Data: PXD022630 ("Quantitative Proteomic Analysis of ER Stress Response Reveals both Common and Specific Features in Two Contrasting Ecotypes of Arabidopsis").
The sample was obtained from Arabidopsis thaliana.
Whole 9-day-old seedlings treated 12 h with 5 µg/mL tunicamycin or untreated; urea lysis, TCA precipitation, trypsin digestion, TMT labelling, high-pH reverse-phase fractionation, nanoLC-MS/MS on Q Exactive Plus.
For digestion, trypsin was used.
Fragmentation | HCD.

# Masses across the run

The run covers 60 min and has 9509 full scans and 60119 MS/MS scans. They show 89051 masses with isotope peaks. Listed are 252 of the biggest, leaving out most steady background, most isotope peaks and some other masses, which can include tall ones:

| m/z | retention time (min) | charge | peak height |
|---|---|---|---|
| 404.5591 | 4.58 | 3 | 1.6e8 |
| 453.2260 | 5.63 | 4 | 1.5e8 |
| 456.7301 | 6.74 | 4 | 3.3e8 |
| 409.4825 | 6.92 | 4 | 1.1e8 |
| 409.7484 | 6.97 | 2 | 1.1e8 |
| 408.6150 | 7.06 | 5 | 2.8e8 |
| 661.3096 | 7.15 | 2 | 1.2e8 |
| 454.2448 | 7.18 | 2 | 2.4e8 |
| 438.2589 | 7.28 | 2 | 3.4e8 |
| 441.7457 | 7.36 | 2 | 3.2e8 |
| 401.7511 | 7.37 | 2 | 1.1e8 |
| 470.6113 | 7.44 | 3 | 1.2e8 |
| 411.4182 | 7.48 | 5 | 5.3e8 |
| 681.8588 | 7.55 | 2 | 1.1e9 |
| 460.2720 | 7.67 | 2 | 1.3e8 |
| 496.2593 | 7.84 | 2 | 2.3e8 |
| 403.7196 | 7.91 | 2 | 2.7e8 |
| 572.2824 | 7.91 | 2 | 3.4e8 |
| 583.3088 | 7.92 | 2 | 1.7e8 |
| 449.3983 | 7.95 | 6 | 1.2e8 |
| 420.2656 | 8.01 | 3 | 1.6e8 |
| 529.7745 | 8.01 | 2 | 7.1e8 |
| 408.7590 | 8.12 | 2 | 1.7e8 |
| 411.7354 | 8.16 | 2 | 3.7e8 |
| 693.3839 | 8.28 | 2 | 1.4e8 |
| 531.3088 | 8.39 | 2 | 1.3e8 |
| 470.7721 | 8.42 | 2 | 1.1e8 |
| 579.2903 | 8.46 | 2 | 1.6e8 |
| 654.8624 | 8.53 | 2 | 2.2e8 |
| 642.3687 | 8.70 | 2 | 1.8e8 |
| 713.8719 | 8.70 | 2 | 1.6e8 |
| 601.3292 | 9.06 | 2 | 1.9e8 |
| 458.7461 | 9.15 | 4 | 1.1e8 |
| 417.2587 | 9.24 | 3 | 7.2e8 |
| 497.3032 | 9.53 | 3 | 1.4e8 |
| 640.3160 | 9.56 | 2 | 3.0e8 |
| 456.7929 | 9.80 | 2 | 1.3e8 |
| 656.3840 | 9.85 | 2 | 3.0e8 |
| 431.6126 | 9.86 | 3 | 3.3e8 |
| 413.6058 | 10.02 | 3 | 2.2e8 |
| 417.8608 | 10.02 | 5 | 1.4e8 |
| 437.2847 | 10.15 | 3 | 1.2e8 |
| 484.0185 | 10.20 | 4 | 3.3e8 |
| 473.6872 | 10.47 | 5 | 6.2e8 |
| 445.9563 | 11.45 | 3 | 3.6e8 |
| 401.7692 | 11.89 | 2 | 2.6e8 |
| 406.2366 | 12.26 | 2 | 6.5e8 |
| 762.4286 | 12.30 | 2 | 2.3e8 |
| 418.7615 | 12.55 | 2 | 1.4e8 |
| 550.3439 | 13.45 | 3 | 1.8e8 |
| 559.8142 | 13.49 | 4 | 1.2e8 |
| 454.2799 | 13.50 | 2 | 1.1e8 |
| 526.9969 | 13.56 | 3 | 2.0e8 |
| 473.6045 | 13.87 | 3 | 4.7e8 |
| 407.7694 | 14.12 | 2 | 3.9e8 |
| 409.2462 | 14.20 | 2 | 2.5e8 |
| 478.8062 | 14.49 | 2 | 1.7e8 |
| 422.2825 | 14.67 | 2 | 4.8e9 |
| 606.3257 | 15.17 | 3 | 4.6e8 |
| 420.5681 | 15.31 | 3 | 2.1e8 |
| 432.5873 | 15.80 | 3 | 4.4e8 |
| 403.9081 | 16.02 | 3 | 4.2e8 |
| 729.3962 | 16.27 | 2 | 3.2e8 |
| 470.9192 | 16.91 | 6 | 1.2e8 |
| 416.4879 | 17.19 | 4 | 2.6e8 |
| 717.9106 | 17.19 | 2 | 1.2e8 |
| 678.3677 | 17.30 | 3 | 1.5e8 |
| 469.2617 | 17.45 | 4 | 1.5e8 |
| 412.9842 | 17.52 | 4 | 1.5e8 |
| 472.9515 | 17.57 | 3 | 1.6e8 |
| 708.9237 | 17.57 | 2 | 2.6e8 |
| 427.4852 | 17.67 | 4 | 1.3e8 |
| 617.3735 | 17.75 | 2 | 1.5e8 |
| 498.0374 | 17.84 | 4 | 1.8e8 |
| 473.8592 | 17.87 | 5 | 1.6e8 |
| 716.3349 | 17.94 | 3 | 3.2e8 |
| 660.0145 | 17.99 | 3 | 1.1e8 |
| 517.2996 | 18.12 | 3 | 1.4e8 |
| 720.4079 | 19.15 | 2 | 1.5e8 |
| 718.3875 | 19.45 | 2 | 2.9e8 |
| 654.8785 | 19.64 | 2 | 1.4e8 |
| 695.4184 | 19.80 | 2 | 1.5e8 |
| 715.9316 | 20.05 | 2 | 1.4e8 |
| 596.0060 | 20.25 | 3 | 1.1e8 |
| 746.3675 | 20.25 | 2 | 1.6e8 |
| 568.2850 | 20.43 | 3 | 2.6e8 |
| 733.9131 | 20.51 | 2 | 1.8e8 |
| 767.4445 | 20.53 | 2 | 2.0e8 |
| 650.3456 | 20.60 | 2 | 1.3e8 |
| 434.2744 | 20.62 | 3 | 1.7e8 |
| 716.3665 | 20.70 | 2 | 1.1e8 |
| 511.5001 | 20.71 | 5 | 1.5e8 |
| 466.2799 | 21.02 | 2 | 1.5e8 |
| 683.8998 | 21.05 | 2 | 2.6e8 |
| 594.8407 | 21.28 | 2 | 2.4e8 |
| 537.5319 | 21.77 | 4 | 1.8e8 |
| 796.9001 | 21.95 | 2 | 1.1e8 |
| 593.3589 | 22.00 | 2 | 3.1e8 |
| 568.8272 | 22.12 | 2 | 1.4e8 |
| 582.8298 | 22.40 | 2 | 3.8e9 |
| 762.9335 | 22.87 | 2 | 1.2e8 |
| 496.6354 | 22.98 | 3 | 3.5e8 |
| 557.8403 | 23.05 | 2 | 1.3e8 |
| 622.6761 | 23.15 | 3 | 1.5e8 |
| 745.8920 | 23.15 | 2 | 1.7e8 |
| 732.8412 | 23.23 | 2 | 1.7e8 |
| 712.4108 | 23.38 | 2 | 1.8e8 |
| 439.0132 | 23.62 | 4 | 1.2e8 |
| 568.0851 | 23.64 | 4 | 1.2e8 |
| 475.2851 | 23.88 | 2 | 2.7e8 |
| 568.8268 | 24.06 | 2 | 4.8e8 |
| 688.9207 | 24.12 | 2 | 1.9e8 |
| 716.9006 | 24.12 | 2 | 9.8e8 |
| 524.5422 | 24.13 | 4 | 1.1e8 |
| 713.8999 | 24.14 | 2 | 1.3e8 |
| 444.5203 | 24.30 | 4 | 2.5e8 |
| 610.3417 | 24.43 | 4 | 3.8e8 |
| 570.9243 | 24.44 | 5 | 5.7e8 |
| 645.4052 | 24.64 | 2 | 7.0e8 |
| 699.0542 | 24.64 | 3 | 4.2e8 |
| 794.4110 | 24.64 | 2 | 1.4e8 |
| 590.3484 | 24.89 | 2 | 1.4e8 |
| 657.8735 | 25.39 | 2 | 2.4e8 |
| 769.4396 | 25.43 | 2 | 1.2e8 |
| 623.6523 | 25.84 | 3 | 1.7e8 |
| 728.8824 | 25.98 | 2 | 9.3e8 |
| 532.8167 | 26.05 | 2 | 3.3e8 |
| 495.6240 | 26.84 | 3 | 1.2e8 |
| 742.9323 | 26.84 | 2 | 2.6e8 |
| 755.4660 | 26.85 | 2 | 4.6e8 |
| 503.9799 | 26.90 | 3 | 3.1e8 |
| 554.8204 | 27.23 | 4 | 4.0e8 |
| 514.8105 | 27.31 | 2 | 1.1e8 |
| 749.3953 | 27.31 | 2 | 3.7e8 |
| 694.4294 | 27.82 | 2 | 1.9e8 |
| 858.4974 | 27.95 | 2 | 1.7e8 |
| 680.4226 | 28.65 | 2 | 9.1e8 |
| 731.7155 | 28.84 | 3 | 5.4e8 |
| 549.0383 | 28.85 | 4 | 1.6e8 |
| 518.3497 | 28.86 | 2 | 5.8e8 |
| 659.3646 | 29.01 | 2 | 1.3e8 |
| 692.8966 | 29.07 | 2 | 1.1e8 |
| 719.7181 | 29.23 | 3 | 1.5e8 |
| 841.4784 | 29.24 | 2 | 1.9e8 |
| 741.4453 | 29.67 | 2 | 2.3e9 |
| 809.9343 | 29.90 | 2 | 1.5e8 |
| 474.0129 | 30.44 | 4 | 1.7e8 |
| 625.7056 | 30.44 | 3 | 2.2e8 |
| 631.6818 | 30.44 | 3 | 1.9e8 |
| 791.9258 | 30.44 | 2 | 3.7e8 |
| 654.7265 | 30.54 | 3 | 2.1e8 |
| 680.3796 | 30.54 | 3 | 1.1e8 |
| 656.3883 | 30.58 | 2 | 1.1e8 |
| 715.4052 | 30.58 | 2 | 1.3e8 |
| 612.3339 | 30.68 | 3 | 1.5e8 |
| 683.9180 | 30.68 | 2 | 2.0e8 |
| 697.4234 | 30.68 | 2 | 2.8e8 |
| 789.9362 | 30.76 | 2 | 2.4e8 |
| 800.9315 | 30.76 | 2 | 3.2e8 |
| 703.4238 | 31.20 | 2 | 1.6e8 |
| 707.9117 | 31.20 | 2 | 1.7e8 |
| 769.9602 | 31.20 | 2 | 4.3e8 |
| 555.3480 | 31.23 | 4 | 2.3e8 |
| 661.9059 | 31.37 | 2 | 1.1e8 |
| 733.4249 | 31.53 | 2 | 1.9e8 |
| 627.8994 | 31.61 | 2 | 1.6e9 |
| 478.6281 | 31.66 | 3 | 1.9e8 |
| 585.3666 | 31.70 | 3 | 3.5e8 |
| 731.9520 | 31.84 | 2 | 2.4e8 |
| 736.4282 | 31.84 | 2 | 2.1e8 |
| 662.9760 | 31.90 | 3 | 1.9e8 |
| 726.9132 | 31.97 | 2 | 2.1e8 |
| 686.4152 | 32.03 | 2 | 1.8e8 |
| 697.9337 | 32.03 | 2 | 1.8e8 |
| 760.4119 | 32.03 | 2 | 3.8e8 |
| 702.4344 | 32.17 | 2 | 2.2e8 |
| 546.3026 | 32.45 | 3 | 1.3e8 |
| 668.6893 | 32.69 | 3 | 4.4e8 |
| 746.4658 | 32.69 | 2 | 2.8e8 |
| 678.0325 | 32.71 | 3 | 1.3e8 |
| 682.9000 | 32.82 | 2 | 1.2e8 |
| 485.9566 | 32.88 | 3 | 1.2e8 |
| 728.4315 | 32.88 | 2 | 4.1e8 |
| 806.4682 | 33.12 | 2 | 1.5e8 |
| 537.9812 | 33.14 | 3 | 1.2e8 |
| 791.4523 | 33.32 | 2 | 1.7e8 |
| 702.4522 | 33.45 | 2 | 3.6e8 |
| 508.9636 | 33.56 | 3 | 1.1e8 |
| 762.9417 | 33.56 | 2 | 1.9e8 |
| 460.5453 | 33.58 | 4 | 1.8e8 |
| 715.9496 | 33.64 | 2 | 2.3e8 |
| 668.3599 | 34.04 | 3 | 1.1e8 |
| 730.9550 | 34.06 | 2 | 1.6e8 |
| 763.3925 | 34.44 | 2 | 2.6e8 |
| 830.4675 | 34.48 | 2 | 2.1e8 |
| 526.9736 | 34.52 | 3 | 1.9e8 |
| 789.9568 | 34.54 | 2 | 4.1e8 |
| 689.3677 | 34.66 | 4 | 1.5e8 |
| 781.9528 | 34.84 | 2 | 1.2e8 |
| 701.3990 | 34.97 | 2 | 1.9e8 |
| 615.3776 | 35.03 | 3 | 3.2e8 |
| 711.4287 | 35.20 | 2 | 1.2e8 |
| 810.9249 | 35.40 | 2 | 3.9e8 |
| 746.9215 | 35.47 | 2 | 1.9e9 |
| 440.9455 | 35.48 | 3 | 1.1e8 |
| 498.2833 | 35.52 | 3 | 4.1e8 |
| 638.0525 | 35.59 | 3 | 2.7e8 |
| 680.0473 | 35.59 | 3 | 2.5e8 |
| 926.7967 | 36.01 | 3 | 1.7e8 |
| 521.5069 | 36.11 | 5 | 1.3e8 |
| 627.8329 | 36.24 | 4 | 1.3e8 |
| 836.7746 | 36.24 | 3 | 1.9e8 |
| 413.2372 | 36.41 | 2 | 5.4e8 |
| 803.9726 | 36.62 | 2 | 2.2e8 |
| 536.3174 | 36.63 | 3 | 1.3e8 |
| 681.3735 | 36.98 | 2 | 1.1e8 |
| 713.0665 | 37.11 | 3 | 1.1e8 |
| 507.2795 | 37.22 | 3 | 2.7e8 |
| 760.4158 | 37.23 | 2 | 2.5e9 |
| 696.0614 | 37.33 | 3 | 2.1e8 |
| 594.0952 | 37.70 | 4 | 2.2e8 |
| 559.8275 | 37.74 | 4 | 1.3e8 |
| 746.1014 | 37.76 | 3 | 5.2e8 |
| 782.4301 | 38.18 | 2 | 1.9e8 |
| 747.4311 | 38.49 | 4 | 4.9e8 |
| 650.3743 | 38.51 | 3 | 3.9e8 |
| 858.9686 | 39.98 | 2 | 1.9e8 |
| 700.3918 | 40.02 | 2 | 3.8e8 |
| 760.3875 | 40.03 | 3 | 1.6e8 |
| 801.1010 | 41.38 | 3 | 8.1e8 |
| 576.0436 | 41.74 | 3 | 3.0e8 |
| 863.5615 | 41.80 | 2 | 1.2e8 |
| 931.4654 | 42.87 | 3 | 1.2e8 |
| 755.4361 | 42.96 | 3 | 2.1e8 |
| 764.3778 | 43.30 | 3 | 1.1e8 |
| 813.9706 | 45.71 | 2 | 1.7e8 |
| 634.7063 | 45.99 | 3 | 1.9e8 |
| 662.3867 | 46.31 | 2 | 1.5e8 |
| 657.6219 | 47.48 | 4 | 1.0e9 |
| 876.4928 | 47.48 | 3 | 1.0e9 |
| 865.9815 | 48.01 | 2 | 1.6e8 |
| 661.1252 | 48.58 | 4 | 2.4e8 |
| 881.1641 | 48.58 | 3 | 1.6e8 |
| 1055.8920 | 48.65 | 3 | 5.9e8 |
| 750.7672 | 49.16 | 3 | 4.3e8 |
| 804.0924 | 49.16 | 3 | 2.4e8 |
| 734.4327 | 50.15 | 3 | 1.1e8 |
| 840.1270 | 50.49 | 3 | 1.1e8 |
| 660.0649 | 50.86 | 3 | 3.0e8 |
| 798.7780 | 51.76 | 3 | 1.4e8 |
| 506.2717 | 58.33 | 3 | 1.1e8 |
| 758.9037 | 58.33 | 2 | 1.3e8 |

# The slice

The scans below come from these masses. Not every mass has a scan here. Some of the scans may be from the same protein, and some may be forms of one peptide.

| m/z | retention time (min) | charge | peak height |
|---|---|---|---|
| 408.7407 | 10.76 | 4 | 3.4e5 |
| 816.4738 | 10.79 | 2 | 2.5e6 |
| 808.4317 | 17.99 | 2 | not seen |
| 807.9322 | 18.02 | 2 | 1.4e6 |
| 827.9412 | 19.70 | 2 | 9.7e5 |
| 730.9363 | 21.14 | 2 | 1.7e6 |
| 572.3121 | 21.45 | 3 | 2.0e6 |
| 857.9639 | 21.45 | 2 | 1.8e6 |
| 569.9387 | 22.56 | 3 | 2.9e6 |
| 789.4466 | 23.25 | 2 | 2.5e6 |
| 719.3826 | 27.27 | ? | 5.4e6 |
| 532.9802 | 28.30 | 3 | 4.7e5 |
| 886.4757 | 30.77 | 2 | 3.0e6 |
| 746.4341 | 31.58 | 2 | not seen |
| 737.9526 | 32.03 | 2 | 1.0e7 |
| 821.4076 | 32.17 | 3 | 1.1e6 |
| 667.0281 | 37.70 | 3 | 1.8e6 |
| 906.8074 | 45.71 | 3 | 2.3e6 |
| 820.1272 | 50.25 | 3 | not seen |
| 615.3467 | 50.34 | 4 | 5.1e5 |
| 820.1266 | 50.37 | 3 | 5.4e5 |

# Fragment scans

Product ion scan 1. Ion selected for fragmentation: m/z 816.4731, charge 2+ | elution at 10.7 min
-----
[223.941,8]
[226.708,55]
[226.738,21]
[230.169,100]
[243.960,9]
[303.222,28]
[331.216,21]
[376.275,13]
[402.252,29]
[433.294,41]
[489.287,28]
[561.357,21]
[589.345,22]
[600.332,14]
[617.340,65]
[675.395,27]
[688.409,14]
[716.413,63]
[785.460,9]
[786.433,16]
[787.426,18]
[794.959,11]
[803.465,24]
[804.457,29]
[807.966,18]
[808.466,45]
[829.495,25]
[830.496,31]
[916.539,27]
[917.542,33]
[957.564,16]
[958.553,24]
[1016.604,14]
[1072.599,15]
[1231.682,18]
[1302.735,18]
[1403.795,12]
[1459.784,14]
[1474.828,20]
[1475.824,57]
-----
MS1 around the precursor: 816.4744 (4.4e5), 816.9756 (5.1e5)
Fragment assignments: 376.275: y1; 433.294: y2; 561.357: y3; 675.395: y4; 803.465: y5; 916.539: y6; 331.216: b1; 402.252: b2; 489.287: b3; 617.340: b4; 716.413: b5; 829.495: b6; 957.564: b7; 786.433: y5-NH3; 303.222: a1; 589.345: a4; 688.409: a5; 807.966: precursor-NH3 2+; 230.169: intact tag
Top candidate: [TMT6plex]-TASQVIQNQGK[TMT6plex] [firm]
Protein: Ribulose bisphosphate carboxylase/oxygenase activase, chloroplastic (At1g73110, A0A5S9WTY3)

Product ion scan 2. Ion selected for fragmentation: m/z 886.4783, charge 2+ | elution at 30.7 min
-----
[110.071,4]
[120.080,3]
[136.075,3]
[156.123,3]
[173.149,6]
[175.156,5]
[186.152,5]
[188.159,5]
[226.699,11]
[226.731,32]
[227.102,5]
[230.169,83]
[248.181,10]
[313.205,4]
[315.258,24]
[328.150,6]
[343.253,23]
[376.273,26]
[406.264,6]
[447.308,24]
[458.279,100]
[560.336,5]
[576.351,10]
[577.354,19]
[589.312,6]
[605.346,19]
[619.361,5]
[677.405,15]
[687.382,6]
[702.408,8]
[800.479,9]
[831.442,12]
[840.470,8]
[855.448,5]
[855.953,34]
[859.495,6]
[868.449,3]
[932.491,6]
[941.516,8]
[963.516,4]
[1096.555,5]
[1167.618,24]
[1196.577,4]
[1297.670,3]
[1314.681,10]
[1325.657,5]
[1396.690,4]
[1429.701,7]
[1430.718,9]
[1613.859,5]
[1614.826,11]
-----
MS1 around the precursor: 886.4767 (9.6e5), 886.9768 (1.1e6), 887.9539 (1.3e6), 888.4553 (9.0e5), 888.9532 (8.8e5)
Fragment assignments: 376.273: y1; 447.308: y2; 576.351: y3; 677.405: y4; 840.470: y5; 941.516: y6; 1167.618: y8; 1314.681: y9; 1429.701: y10; 343.253: b1; 458.279: b2; 605.346: b3; 702.408: b4; 831.442: b5; 932.491: b6; 1196.577: b8; 1325.657: b9; 1396.690: b10; 1297.670: y9-NH3; 315.258: a1; 577.354: a3; 227.102: int PE; 328.150: int PET; 120.080: immonium F; 136.075: immonium Y; 230.169: intact tag; 1430.718: y10 13C
Top candidate: [TMT6plex]-IDFPETYTEAK[TMT6plex] [firm]
Protein: YTH domain-containing protein ECT3 (ECT3, F4K1Z0)

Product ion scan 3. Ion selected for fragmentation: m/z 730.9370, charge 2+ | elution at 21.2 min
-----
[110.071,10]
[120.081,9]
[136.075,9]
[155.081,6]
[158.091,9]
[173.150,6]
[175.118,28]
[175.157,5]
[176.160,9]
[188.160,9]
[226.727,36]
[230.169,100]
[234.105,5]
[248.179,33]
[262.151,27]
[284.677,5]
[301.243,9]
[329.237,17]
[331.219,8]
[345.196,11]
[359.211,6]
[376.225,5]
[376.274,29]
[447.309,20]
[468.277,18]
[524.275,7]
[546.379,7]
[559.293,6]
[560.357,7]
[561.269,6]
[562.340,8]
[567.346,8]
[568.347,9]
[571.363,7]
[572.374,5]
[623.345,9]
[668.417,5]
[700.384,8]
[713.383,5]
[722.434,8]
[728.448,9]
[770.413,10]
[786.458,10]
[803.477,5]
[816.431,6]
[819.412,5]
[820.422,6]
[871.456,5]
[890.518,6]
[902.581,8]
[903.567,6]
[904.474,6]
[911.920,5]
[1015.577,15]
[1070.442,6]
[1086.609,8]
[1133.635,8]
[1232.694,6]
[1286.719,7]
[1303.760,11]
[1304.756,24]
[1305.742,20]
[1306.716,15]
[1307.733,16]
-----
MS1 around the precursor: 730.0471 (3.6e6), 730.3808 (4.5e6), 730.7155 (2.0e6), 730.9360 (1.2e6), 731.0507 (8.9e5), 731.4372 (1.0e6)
Fragment assignments: 376.274: y1; 447.309: y2; 562.340: y3; 803.477: y5; 890.518: y6; 329.237: b1; 571.363: b3; 786.458: b5; 301.243: a1; 722.434: precursor-NH3 2+; 230.169: intact tag; 572.374: b3 13C
Top candidate: [TMT6plex]-VLESQIDAK[TMT6plex] [good]
Protein: Conserved oligomeric Golgi complex subunit 3 (COG3, F4HQ84)

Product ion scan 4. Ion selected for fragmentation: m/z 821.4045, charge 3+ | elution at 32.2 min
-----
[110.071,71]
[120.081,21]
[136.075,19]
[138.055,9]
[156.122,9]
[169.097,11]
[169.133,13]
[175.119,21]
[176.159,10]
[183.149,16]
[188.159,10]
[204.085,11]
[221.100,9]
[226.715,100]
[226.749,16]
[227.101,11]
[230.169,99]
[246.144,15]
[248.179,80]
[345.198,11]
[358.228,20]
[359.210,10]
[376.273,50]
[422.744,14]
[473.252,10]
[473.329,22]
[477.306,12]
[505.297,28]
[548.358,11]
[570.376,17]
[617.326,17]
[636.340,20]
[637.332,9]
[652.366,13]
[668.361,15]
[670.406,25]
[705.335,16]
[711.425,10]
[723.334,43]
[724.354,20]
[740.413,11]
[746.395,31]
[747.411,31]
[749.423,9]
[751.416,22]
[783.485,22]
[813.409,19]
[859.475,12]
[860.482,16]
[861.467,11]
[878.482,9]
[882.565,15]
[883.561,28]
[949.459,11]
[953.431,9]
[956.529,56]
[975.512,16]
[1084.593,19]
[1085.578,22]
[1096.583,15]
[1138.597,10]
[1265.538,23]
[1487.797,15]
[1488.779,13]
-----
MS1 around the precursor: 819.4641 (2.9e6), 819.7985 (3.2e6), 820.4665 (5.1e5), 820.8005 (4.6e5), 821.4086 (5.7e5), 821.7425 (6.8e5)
Fragment assignments: 175.119: y1; 345.198: y6 2+; 746.395: y7; 859.475: y8; 956.529: y9; 1084.593: y11; 473.252: b2; 636.340: b3; 723.334: b4; 949.459: b6; 1265.538: b10; 813.409: y17-NH3 2+; 861.467: y18-H2O 2+; 705.335: b4-H2O; 120.081: immonium F; 136.075: immonium Y; 230.169: intact tag
Top candidate: [TMT6plex]-NEYSPESDGGLGAPLGGNFPVR [firm]
Protein: Low-temperature-induced 78 kDa protein (RD29A, Q06738)

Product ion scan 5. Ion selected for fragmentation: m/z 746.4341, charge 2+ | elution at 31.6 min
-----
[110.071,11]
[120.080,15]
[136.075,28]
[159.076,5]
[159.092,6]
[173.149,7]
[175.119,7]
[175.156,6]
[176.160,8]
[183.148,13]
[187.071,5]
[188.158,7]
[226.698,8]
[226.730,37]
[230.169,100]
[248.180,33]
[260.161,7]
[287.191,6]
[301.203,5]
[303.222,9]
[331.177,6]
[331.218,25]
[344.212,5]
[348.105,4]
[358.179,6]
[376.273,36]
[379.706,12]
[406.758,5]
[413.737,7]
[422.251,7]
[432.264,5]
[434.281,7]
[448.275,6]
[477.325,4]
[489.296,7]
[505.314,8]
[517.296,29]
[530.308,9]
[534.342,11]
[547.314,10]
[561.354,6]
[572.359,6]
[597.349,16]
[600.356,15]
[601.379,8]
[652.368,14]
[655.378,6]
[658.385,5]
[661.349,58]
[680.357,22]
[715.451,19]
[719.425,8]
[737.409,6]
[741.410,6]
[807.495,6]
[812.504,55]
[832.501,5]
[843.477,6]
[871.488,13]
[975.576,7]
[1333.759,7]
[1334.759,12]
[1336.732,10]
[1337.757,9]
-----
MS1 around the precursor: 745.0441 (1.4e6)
Fragment assignments: 376.273: y1; 505.314: y2; 715.451: y4; 812.504: y5; 406.758: y5 2+; 975.576: y6; 331.218: b1; 517.296: b2; 680.357: b3; 601.379: y3-NH3; 303.222: a1; 489.296: a2; 652.368: a3; 358.179: int YPP; 136.075: immonium Y; 159.092: immonium W; 230.169: intact tag
Top candidate: [TMT6plex]-TWYPPLEK[TMT6plex] [good]
Protein: Conserved oligomeric Golgi complex subunit 3 (COG3, F4HQ84)

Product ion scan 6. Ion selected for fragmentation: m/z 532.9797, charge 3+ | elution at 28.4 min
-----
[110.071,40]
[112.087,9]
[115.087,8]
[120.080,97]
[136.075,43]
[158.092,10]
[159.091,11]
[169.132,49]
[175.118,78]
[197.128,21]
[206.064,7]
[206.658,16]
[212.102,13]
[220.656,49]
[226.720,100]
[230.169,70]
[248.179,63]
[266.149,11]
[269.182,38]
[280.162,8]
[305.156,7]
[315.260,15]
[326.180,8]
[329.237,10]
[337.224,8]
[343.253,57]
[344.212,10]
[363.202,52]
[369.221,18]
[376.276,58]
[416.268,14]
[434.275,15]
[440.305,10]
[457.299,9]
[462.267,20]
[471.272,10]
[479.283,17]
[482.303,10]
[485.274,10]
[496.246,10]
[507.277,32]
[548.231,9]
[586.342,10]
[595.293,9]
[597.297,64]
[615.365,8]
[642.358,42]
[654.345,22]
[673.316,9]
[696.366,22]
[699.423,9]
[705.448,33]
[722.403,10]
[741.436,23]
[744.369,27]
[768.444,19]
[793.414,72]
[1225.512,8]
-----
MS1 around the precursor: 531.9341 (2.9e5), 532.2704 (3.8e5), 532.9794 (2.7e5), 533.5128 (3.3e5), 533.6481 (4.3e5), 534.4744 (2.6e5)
Fragment assignments: 175.118: y1; 496.246: y4; 597.297: y5; 696.366: y6; 793.414: y7; 343.253: b1; 440.305: b2; 705.448: b5; 158.092: y1-NH3; 315.260: a1; 266.149: int PPA; 363.202: int PPPA; 462.267: int PPPAV; 112.087: immonium R-NH3; 136.075: immonium Y; 230.169: intact tag
Top candidate: [TMT6plex]-LPPPAVPVTASYR [firm]
Protein: Flowering time control protein FPA (FPA, Q8LPQ9)

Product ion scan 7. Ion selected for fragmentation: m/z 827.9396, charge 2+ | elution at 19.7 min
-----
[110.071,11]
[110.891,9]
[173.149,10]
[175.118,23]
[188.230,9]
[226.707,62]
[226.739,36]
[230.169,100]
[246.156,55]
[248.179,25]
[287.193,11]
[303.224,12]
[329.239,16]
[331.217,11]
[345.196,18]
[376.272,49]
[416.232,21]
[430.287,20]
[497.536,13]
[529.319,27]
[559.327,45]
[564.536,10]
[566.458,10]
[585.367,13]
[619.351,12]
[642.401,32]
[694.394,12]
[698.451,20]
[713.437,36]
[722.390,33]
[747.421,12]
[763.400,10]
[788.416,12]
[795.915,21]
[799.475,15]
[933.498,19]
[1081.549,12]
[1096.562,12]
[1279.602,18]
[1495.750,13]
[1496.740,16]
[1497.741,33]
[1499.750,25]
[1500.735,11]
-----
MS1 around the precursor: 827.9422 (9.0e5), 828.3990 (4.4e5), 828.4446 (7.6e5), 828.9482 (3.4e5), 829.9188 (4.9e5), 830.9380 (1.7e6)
Fragment assignments: 376.272: y1; 619.351: y3; 747.421: y4; 933.498: y5; 1096.562: y6; 331.217: b1; 430.287: b2; 559.327: b3; 722.390: b4; 1279.602: b8; 303.224: a1; 694.394: a4; 230.169: intact tag
Top candidate: [TMT6plex]-TVEYWQQDK[TMT6plex] [firm]
Protein: YTH domain-containing protein ECT3 (ECT3, F4K1Z0)

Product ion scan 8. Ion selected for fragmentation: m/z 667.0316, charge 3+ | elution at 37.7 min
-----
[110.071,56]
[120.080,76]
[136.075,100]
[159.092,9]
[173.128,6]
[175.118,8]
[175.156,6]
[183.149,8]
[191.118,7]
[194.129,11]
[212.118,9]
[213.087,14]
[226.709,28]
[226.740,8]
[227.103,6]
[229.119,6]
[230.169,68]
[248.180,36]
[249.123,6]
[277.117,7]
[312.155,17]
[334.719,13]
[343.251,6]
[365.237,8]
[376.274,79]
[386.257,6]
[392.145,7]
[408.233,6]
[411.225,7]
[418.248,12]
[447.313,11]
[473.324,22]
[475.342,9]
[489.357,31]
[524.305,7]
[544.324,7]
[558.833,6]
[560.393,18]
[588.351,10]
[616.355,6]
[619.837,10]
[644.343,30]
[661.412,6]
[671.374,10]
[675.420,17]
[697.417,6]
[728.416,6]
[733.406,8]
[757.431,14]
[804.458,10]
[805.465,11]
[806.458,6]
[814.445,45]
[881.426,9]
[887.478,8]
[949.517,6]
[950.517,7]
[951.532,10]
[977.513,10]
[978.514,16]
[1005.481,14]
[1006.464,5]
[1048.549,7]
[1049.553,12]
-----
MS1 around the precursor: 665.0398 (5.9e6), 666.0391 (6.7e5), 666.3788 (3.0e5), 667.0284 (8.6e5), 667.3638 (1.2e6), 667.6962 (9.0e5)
Fragment assignments: 376.274: y1; 489.357: y2; 560.393: y3; 675.420: y4; 804.458: y5; 951.532: y6; 418.248: b2; 644.343: b4; 757.431: b5; 814.445: b6; 977.513: b7; 1048.549: b8; 616.355: a4; 949.517: a7; 227.103: int PE; 249.123: int FE-CO; 277.117: int FE; 392.145: int FED; 120.080: immonium F; 136.075: immonium Y; 230.169: intact tag; 805.465: y5 13C; 806.458: y5 13C2; 950.517: a7 13C
Top candidate: [TMT6plex]-TSPEIGYAFEDALK[TMT6plex] [firm]
Protein: Inositol-pentakisphosphate 2-kinase (IPK1, Q93YN9)

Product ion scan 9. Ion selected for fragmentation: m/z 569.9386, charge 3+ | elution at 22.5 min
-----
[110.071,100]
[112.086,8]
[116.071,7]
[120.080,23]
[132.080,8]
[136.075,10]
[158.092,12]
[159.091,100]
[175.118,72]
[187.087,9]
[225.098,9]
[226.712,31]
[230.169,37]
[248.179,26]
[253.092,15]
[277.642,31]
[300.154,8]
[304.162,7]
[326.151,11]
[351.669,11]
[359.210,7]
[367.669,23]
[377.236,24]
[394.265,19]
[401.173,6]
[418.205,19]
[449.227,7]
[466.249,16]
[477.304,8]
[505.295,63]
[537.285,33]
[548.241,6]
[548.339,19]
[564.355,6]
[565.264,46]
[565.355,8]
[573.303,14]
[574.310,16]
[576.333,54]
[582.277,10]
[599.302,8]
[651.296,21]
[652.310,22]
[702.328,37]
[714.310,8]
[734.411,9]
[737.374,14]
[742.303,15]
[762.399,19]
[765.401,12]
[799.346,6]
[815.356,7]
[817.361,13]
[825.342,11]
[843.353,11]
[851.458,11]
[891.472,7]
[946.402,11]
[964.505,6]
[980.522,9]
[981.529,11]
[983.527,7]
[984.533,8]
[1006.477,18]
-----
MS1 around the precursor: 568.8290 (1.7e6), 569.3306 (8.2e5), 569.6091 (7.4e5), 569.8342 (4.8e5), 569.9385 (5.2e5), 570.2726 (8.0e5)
Fragment assignments: 175.118: y1; 304.162: y2; 418.205: y3; 565.264: y4; 702.328: y5; 351.669: y5 2+; 817.361: y6; 946.402: y7; 377.236: b1; 505.295: b2; 576.333: b3; 762.399: b4; 891.472: b5; 1006.477: b6; 158.092: y1-NH3; 401.173: y3-NH3; 548.241: y4-NH3; 799.346: y6-H2O; 477.304: a2; 548.339: a3; 734.411: a4; 225.098: int DH-CO; 253.092: int DH; 110.071: immonium H; 112.086: immonium R-NH3; 120.080: immonium F; 159.091: immonium W; 230.169: intact tag
Top candidate: [TMT6plex]-FQAWEDHFNER [firm]
Protein: ABC transporter C family member 14 (ABCC14, Q9LZJ5)

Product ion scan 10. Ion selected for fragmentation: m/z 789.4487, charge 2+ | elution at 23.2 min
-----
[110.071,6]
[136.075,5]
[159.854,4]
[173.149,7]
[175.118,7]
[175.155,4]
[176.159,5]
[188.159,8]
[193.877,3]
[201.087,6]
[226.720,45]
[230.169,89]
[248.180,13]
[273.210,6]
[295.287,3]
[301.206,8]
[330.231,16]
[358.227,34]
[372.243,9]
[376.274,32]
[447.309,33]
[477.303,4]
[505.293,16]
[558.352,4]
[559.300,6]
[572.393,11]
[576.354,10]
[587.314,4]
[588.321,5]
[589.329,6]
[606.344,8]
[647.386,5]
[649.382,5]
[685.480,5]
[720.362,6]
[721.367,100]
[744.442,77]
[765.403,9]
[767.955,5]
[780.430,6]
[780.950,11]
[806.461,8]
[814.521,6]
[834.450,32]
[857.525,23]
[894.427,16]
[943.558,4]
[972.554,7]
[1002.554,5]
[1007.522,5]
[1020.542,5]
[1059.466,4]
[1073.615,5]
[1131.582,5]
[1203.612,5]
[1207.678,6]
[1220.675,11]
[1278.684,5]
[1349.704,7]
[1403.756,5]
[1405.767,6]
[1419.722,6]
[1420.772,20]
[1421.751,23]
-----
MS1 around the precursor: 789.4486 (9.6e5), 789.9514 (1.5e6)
Fragment assignments: 376.274: y1; 447.309: y2; 576.354: y3; 647.386: y4; 744.442: y5; 857.525: y6; 972.554: y7; 1073.615: y8; 1220.675: y9; 358.227: b1; 505.293: b2; 606.344: b3; 721.367: b4; 834.450: b5; 1002.554: b7; 1131.582: b8; 558.352: y3-H2O; 588.321: b3-H2O; 330.231: a1; 477.303: a2; 806.461: a5; 780.430: precursor-H2O 2+; 201.087: int AE; 230.169: intact tag
Top candidate: [TMT6plex]-QFTDIPAEAK[TMT6plex] [firm]
Protein: ABC transporter C family member 14 (ABCC14, Q9LZJ5)

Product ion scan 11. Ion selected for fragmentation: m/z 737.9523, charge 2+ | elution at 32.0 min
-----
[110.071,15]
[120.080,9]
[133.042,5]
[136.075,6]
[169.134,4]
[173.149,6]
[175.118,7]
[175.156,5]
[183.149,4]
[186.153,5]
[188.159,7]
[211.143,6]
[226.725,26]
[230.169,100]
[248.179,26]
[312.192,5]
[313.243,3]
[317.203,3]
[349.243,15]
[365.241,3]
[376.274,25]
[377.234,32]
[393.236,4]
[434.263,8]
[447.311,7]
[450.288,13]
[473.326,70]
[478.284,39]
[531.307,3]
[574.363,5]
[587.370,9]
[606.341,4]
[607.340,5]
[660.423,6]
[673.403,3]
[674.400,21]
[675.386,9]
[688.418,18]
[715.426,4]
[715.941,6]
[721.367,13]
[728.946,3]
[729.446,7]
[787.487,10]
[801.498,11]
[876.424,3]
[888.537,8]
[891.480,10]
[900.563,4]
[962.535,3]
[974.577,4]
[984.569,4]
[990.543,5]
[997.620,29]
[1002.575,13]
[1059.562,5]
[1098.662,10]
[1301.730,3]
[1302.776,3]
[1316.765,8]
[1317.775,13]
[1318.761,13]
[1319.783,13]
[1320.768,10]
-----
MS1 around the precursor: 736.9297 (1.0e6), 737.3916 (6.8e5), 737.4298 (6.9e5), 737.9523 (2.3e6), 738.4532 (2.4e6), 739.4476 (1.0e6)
Fragment assignments: 376.274: y1; 473.326: y2; 587.370: y3; 674.400: y4; 787.487: y5; 900.563: y6; 997.620: y7; 1098.662: y8; 377.234: b1; 478.284: b2; 688.418: b4; 801.498: b5; 888.537: b6; 1002.575: b7; 984.569: b7-H2O; 349.243: a1; 450.288: a2; 660.423: a4; 974.577: a7; 728.946: precursor-H2O 2+; 729.446: precursor-NH3 2+; 183.149: int PL-CO; 211.143: int PL; 312.192: int TPL; 120.080: immonium F; 230.169: intact tag
Top candidate: [TMT6plex]-FTPLLSNPK[TMT6plex] [firm]
Protein: Aspartyl protease family protein 2 (APF2, Q9LNJ3)

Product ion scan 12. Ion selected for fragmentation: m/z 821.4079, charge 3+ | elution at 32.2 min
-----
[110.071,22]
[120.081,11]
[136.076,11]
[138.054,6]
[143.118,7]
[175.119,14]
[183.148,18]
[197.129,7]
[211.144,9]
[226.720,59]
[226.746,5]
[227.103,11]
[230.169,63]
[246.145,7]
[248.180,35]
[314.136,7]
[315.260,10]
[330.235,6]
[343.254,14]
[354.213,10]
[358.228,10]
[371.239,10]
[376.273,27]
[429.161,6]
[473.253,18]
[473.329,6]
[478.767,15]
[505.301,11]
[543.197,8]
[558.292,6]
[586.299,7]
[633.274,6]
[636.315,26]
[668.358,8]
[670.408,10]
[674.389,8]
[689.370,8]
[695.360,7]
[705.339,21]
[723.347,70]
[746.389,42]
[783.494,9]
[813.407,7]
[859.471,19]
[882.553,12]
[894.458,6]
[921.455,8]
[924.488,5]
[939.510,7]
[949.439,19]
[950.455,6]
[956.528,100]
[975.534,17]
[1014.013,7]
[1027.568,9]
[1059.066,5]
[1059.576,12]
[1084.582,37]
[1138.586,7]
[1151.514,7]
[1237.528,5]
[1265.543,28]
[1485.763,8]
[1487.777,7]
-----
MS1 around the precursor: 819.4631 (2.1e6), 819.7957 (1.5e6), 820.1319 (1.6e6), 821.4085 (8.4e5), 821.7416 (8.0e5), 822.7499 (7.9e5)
Same precursor as scan 4 and at about the same time. The peaks in common include scan 4's b4, b6, b10, y1, y7, y8, y9 and y11.
Fragment assignments: 175.119: y1; 371.239: y3; 689.370: y6; 746.389: y7; 859.471: y8; 956.528: y9; 478.767: y9 2+; 1027.568: y10; 1084.582: y11; 473.253: b2; 636.315: b3; 723.347: b4; 949.439: b6; 1151.514: b8; 1265.543: b10; 354.213: y3-NH3; 939.510: y9-NH3; 813.407: y17-NH3 2+; 705.339: b4-H2O; 695.360: a4; 921.455: a6; 183.148: int PL-CO; 197.129: int PV; 211.144: int PL; 227.103: int PE; 314.136: int SPE; 429.161: int PESD; 543.197: int PESDGG; 586.299: int PLGGNF; 120.081: immonium F; 136.076: immonium Y; 230.169: intact tag; 950.455: b6 13C
Top candidate: [TMT6plex]-NEYSPESDGGLGAPLGGNFPVR [firm]
Protein: Low-temperature-induced 78 kDa protein (RD29A, Q06738)

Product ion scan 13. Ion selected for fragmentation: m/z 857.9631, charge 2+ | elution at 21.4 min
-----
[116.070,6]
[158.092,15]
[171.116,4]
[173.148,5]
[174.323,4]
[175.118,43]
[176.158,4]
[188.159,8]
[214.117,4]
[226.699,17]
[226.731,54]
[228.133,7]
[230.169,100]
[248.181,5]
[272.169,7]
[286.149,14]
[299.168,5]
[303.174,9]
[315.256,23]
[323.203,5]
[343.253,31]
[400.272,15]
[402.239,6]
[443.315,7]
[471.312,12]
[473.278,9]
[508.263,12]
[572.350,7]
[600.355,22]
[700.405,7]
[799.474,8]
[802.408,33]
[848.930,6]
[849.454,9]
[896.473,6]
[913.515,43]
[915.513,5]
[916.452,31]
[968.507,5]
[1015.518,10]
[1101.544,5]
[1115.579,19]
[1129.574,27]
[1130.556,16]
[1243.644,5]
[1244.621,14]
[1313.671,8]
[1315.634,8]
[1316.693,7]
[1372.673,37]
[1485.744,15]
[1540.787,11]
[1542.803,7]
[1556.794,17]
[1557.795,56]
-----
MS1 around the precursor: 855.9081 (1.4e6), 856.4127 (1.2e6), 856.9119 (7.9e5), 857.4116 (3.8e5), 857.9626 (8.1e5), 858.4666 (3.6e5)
Fragment assignments: 175.118: y1; 303.174: y3; 402.239: y4; 473.278: y5; 700.405: y7; 799.474: y8; 913.515: y9; 1115.579: y11; 1244.621: y12; 1315.634: y13; 1372.673: y14; 343.253: b1; 400.272: b2; 471.312: b3; 600.355: b4; 802.408: b6; 916.452: b7; 1015.518: b8; 1129.574: b9; 1313.671: b11; 1540.787: b14; 158.092: y1-NH3; 286.149: y3-NH3; 896.473: y9-NH3; 315.256: a1; 443.315: a3; 572.350: a4; 849.454: precursor-NH3 2+; 171.116: int AV; 214.117: int NV; 228.133: int NI; 299.168: int NIA; 230.169: intact tag
Top candidate: [TMT6plex]-LGAESDNVNIAVGAR [firm]
Protein: Ribulose bisphosphate carboxylase/oxygenase activase, chloroplastic (At1g73110, A0A5S9WTY3)

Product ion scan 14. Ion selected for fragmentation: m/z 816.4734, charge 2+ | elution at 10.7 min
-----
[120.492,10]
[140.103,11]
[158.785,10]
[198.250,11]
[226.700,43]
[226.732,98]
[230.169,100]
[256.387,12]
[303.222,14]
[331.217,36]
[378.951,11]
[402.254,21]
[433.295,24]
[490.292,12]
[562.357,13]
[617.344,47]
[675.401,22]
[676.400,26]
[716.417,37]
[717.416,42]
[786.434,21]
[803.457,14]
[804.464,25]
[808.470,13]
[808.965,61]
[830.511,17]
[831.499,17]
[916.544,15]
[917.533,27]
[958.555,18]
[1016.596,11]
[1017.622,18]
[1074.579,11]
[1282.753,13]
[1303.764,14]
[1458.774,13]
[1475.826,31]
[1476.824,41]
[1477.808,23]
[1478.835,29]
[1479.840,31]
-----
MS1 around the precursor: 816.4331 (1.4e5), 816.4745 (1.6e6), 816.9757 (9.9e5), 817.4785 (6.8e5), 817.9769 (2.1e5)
The same precursor as scan 1 and at about the same time. Recurring here: scan 1's b1, b2, b4, b5, y2, y4, y5 and y6.
Fragment assignments: 433.295: y2; 675.401: y4; 803.457: y5; 916.544: y6; 331.217: b1; 402.254: b2; 617.344: b4; 716.417: b5; 786.434: y5-NH3; 303.222: a1; 230.169: intact tag
Top candidate: [TMT6plex]-TASQVIQNQGK[TMT6plex] [firm]
Protein: Ribulose bisphosphate carboxylase/oxygenase activase, chloroplastic (At1g73110, A0A5S9WTY3)

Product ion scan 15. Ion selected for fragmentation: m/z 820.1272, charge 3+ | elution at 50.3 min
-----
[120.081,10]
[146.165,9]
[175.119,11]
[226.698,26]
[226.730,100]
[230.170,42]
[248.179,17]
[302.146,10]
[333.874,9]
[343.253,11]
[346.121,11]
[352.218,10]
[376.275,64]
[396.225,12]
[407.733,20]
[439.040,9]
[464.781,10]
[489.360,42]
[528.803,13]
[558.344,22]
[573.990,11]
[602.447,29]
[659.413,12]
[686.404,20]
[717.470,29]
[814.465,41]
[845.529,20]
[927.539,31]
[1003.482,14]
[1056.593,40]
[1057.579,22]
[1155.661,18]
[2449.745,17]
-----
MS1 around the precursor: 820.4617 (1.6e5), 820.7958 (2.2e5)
Fragment assignments: 376.275: y1; 489.360: y2; 602.447: y3; 717.470: y4; 845.529: y5; 343.253: b1; 558.344: b3; 686.404: b4; 814.465: b5; 927.539: b6; 1056.593: b7; 1155.661: b8; 346.121: int SEE; 230.170: intact tag; 1057.579: b7 13C
Top candidate: [TMT6plex]-LSQQQIEVSEEIQDLLK[TMT6plex] [firm]
Protein: Pentatricopeptide repeat-containing protein At1g02370, mitochondrial (At1g02370, Q9FZ24)

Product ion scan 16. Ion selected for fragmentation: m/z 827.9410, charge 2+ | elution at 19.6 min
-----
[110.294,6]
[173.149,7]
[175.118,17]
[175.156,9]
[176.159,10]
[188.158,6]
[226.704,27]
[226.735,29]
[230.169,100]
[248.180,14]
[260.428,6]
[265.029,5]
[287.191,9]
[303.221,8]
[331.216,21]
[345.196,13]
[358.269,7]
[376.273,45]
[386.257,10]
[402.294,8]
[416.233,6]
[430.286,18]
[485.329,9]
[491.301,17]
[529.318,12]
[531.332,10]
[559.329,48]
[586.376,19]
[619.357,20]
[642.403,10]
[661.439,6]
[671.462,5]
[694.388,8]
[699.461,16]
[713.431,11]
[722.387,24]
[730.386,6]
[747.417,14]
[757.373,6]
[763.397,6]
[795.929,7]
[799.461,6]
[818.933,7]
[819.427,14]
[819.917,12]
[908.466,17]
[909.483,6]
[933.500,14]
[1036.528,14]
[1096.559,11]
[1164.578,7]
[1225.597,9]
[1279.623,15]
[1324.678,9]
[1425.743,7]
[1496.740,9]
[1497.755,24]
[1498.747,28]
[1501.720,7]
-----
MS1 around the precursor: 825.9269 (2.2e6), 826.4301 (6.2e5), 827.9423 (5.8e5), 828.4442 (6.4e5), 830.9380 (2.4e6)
The same precursor as scan 7 and at about the same time. Shared peaks include scan 7's b3, b4, b8, y1, y3, y4, y5 and y6.
Fragment assignments: 376.273: y1; 491.301: y2; 619.357: y3; 747.417: y4; 933.500: y5; 1096.559: y6; 1225.597: y7; 1324.678: y8; 331.216: b1; 430.286: b2; 559.329: b3; 722.387: b4; 908.466: b5; 1036.528: b6; 1164.578: b7; 1279.623: b8; 358.269: y1-H2O; 730.386: y4-NH3; 303.221: a1; 402.294: a2; 531.332: a3; 694.388: a4; 818.933: precursor-H2O 2+; 819.427: precursor-NH3 2+; 230.169: intact tag; 819.917: precursor-NH3 2+ 13C; 909.483: b5 13C
Top candidate: [TMT6plex]-TVEYWQQDK[TMT6plex] [firm]
Protein: YTH domain-containing protein ECT3 (ECT3, F4K1Z0)

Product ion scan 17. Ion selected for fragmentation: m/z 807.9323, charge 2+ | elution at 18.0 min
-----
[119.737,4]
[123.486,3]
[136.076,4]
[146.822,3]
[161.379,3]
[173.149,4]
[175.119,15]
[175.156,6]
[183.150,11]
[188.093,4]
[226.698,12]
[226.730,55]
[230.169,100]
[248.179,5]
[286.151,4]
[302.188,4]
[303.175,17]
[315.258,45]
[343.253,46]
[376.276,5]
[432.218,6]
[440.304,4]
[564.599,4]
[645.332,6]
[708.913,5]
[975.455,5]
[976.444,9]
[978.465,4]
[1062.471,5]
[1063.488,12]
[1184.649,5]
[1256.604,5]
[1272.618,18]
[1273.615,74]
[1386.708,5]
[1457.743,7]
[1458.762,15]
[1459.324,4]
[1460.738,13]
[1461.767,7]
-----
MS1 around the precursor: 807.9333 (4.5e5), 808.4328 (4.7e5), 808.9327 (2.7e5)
Fragment assignments: 175.119: y1; 303.175: y2; 432.218: y3; 975.455: y10; 1062.471: y11; 1272.618: y13; 343.253: b1; 440.304: b2; 286.151: y2-NH3; 315.258: a1; 230.169: intact tag
Top candidate: [TMT6plex]-LPISGGGSGVEEQR [firm]
Protein: Low-temperature-induced 78 kDa protein (RD29A, Q06738)

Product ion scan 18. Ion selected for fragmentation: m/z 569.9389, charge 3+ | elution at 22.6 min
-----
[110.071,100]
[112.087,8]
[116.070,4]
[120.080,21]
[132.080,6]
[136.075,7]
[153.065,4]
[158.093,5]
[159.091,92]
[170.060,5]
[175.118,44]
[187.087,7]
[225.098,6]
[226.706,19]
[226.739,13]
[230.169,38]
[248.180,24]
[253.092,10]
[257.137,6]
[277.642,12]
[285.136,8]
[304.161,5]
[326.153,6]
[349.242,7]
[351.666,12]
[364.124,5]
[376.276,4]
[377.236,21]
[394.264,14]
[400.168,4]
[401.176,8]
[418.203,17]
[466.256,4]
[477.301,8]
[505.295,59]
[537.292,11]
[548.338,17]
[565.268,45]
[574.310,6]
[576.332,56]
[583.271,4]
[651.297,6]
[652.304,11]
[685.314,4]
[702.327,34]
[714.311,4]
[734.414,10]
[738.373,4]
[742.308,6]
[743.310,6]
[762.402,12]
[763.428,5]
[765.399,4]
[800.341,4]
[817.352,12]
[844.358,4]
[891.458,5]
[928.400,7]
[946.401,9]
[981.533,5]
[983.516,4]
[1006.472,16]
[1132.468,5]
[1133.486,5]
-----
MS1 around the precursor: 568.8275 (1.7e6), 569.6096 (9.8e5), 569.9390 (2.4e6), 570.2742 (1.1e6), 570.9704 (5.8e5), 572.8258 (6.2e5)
Same precursor as scan 9 and at about the same time. The peaks in common include that scan's y1, y2, y3, y4, y5, y5 2+, y6 and y7.
Fragment assignments: 175.118: y1; 304.161: y2; 418.203: y3; 565.268: y4; 702.327: y5; 351.666: y5 2+; 817.352: y6; 946.401: y7; 1132.468: y8; 377.236: b1; 505.295: b2; 576.332: b3; 762.402: b4; 891.458: b5; 1006.472: b6; 158.093: y1-NH3; 401.176: y3-NH3; 685.314: y5-NH3; 800.341: y6-NH3; 400.168: y6-H2O 2+; 928.400: y7-H2O; 349.242: a1; 477.301: a2; 548.338: a3; 734.414: a4; 225.098: int DH-CO; 253.092: int DH; 257.137: int HF-CO; 285.136: int HF; 110.071: immonium H; 112.087: immonium R-NH3; 120.080: immonium F; 159.091: immonium W; 230.169: intact tag; 1133.486: y8 13C
Top candidate: [TMT6plex]-FQAWEDHFNER [firm]
Protein: ABC transporter C family member 14 (ABCC14, Q9LZJ5)

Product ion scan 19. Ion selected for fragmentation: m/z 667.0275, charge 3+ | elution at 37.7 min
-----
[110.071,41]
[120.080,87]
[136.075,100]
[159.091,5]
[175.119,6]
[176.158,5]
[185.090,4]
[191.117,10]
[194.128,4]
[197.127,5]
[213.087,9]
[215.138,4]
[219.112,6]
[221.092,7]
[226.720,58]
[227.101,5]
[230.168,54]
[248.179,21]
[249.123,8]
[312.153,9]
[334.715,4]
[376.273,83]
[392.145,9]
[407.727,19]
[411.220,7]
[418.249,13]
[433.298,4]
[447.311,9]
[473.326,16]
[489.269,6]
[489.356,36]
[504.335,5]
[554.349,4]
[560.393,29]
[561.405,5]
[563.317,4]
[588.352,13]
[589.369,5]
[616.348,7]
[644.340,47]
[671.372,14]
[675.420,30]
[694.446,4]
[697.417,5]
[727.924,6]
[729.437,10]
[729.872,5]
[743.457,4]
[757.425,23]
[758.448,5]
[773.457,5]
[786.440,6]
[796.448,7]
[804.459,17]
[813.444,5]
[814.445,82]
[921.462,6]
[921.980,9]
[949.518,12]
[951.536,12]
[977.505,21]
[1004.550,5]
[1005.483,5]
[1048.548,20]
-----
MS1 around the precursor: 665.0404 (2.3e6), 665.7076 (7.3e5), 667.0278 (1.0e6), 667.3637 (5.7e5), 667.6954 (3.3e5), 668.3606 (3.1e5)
Same precursor as scan 8 and at about the same time. The peaks in common include that scan's b7, b8, y1, y2, y3, y4, y5 and y6.
Fragment assignments: 376.273: y1; 489.356: y2; 560.393: y3; 675.420: y4; 804.459: y5; 951.536: y6; 418.249: b2; 644.340: b4; 757.425: b5; 814.445: b6; 977.505: b7; 1048.548: b8; 1004.550: y7-H2O; 616.348: a4; 729.437: a5; 786.440: a6; 949.518: a7; 185.090: int SP; 191.117: int AF-CO; 219.112: int AF; 221.092: int GY; 227.101: int PE; 392.145: int FED; 120.080: immonium F; 136.075: immonium Y; 230.168: intact tag; 561.405: y3 13C
Top candidate: [TMT6plex]-TSPEIGYAFEDALK[TMT6plex] [firm]
Protein: Inositol-pentakisphosphate 2-kinase (IPK1, Q93YN9)

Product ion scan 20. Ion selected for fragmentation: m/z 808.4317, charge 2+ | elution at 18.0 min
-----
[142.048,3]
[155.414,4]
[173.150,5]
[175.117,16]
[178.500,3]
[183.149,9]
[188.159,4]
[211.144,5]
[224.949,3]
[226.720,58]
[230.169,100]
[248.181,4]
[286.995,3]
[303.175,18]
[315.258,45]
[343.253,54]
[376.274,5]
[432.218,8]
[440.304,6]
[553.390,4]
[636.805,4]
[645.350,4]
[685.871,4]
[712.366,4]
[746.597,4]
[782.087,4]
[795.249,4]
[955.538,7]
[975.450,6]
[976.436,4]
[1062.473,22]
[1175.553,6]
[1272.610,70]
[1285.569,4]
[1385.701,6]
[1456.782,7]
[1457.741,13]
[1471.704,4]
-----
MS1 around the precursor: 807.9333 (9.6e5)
Fragment assignments: 175.117: y1; 303.175: y2; 432.218: y3; 975.450: y10; 1062.473: y11; 1175.553: y12; 1272.610: y13; 636.805: y13 2+; 343.253: b1; 440.304: b2; 553.390: b3; 955.538: b9; 315.258: a1; 183.149: int PI-CO; 211.144: int PI; 230.169: intact tag
Top candidate: [TMT6plex]-LPISGGGSGVEEQR isolated at M+1 [firm]
Protein: Low-temperature-induced 78 kDa protein (RD29A, Q06738)

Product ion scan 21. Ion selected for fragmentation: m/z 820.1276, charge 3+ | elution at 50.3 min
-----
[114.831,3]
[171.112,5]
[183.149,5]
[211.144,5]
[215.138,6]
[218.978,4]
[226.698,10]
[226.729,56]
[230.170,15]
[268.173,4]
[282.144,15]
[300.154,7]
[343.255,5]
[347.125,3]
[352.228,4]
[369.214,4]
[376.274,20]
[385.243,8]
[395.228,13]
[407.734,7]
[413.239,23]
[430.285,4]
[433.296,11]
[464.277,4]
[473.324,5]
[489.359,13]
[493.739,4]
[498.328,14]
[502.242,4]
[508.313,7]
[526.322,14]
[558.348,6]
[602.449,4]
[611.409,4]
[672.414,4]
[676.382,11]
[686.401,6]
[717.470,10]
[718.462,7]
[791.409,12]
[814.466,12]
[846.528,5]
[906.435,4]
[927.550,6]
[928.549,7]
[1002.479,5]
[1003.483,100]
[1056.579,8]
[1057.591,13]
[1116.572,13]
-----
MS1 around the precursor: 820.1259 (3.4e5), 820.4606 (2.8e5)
Same precursor as scan 15 and at about the same time. Recurring here: that scan's b4, b5, b6, b7, y1, y2, y3 and y4.
Fragment assignments: 376.274: y1; 489.359: y2; 602.449: y3; 717.470: y4; 343.255: b1; 430.285: b2; 558.348: b3; 686.401: b4; 814.466: b5; 927.550: b6; 1056.579: b7; 230.170: intact tag; 718.462: y4 13C
Top candidate: [TMT6plex]-LSQQQIEVSEEIQDLLK[TMT6plex] [firm]
Protein: Pentatricopeptide repeat-containing protein At1g02370, mitochondrial (At1g02370, Q9FZ24)

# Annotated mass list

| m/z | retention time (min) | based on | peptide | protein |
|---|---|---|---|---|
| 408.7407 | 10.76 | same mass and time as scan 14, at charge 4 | [TMT6plex]-TASQVIQNQGK[TMT6plex] | Ribulose bisphosphate carboxylase/oxygenase activase, chloroplastic (A0A5S9WTY3) |
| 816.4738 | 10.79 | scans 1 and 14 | [TMT6plex]-TASQVIQNQGK[TMT6plex] | Ribulose bisphosphate carboxylase/oxygenase activase, chloroplastic (A0A5S9WTY3) |
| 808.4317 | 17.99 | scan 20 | [TMT6plex]-LPISGGGSGVEEQR isolated at M+1 | RD29A |
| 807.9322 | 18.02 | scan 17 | [TMT6plex]-LPISGGGSGVEEQR | RD29A |
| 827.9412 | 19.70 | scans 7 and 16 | [TMT6plex]-TVEYWQQDK[TMT6plex] | ECT3 |
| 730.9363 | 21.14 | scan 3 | [TMT6plex]-VLESQIDAK[TMT6plex] | COG3 |
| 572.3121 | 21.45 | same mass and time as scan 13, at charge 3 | [TMT6plex]-LGAESDNVNIAVGAR | Ribulose bisphosphate carboxylase/oxygenase activase, chloroplastic (A0A5S9WTY3) |
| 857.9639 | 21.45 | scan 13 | [TMT6plex]-LGAESDNVNIAVGAR | Ribulose bisphosphate carboxylase/oxygenase activase, chloroplastic (A0A5S9WTY3) |
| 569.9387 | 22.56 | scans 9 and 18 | [TMT6plex]-FQAWEDHFNER | ABCC14 |
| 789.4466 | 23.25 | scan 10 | [TMT6plex]-QFTDIPAEAK[TMT6plex] | ABCC14 |
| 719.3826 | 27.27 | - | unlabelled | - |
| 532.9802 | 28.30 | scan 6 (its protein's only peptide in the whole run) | [TMT6plex]-LPPPAVPVTASYR | FPA (rests on one peptide) |
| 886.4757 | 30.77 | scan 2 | [TMT6plex]-IDFPETYTEAK[TMT6plex] | ECT3 |
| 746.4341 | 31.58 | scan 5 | [TMT6plex]-TWYPPLEK[TMT6plex] | COG3 |
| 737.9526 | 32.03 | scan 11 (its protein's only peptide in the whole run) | [TMT6plex]-FTPLLSNPK[TMT6plex] | APF2 (rests on one peptide) |
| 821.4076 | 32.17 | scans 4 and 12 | [TMT6plex]-NEYSPESDGGLGAPLGGNFPVR | RD29A |
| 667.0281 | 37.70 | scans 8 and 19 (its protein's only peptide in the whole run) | [TMT6plex]-TSPEIGYAFEDALK[TMT6plex] | IPK1 (rests on one peptide) |
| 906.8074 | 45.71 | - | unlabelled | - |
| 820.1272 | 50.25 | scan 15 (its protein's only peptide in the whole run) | [TMT6plex]-LSQQQIEVSEEIQDLLK[TMT6plex] | At1g02370 (rests on one peptide) |
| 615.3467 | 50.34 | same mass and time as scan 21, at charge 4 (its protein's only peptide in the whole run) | [TMT6plex]-LSQQQIEVSEEIQDLLK[TMT6plex] | At1g02370 (rests on one peptide) |
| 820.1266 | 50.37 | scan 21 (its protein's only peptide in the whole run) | [TMT6plex]-LSQQQIEVSEEIQDLLK[TMT6plex] | At1g02370 (rests on one peptide) |

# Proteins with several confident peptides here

- Scans 1, 13 and 14: 2 peptides of Ribulose bisphosphate carboxylase/oxygenase activase, chloroplastic (At1g73110, A0A5S9WTY3). These scans cover residues 84-98 and 218-228 of its 432 residues.
- Scans 2, 7 and 16: 2 peptides of YTH domain-containing protein ECT3 (ECT3, F4K1Z0). These scans cover residues 252-262 and 336-344 of its 495 residues.
- Scans 3 and 5: 2 peptides of Conserved oligomeric Golgi complex subunit 3 (COG3, F4HQ84). These scans cover residues 506-513 and 626-634 of its 784 residues.
- Scans 4, 12, 17 and 20: 2 peptides of Low-temperature-induced 78 kDa protein (RD29A, Q06738). These scans cover residues 381-402 and 554-567 of its 710 residues.
- Scans 9, 10 and 18: 2 peptides of ABC transporter C family member 14 (ABCC14, Q9LZJ5). These scans cover residues 516-526 and 1270-1279 of its 1539 residues.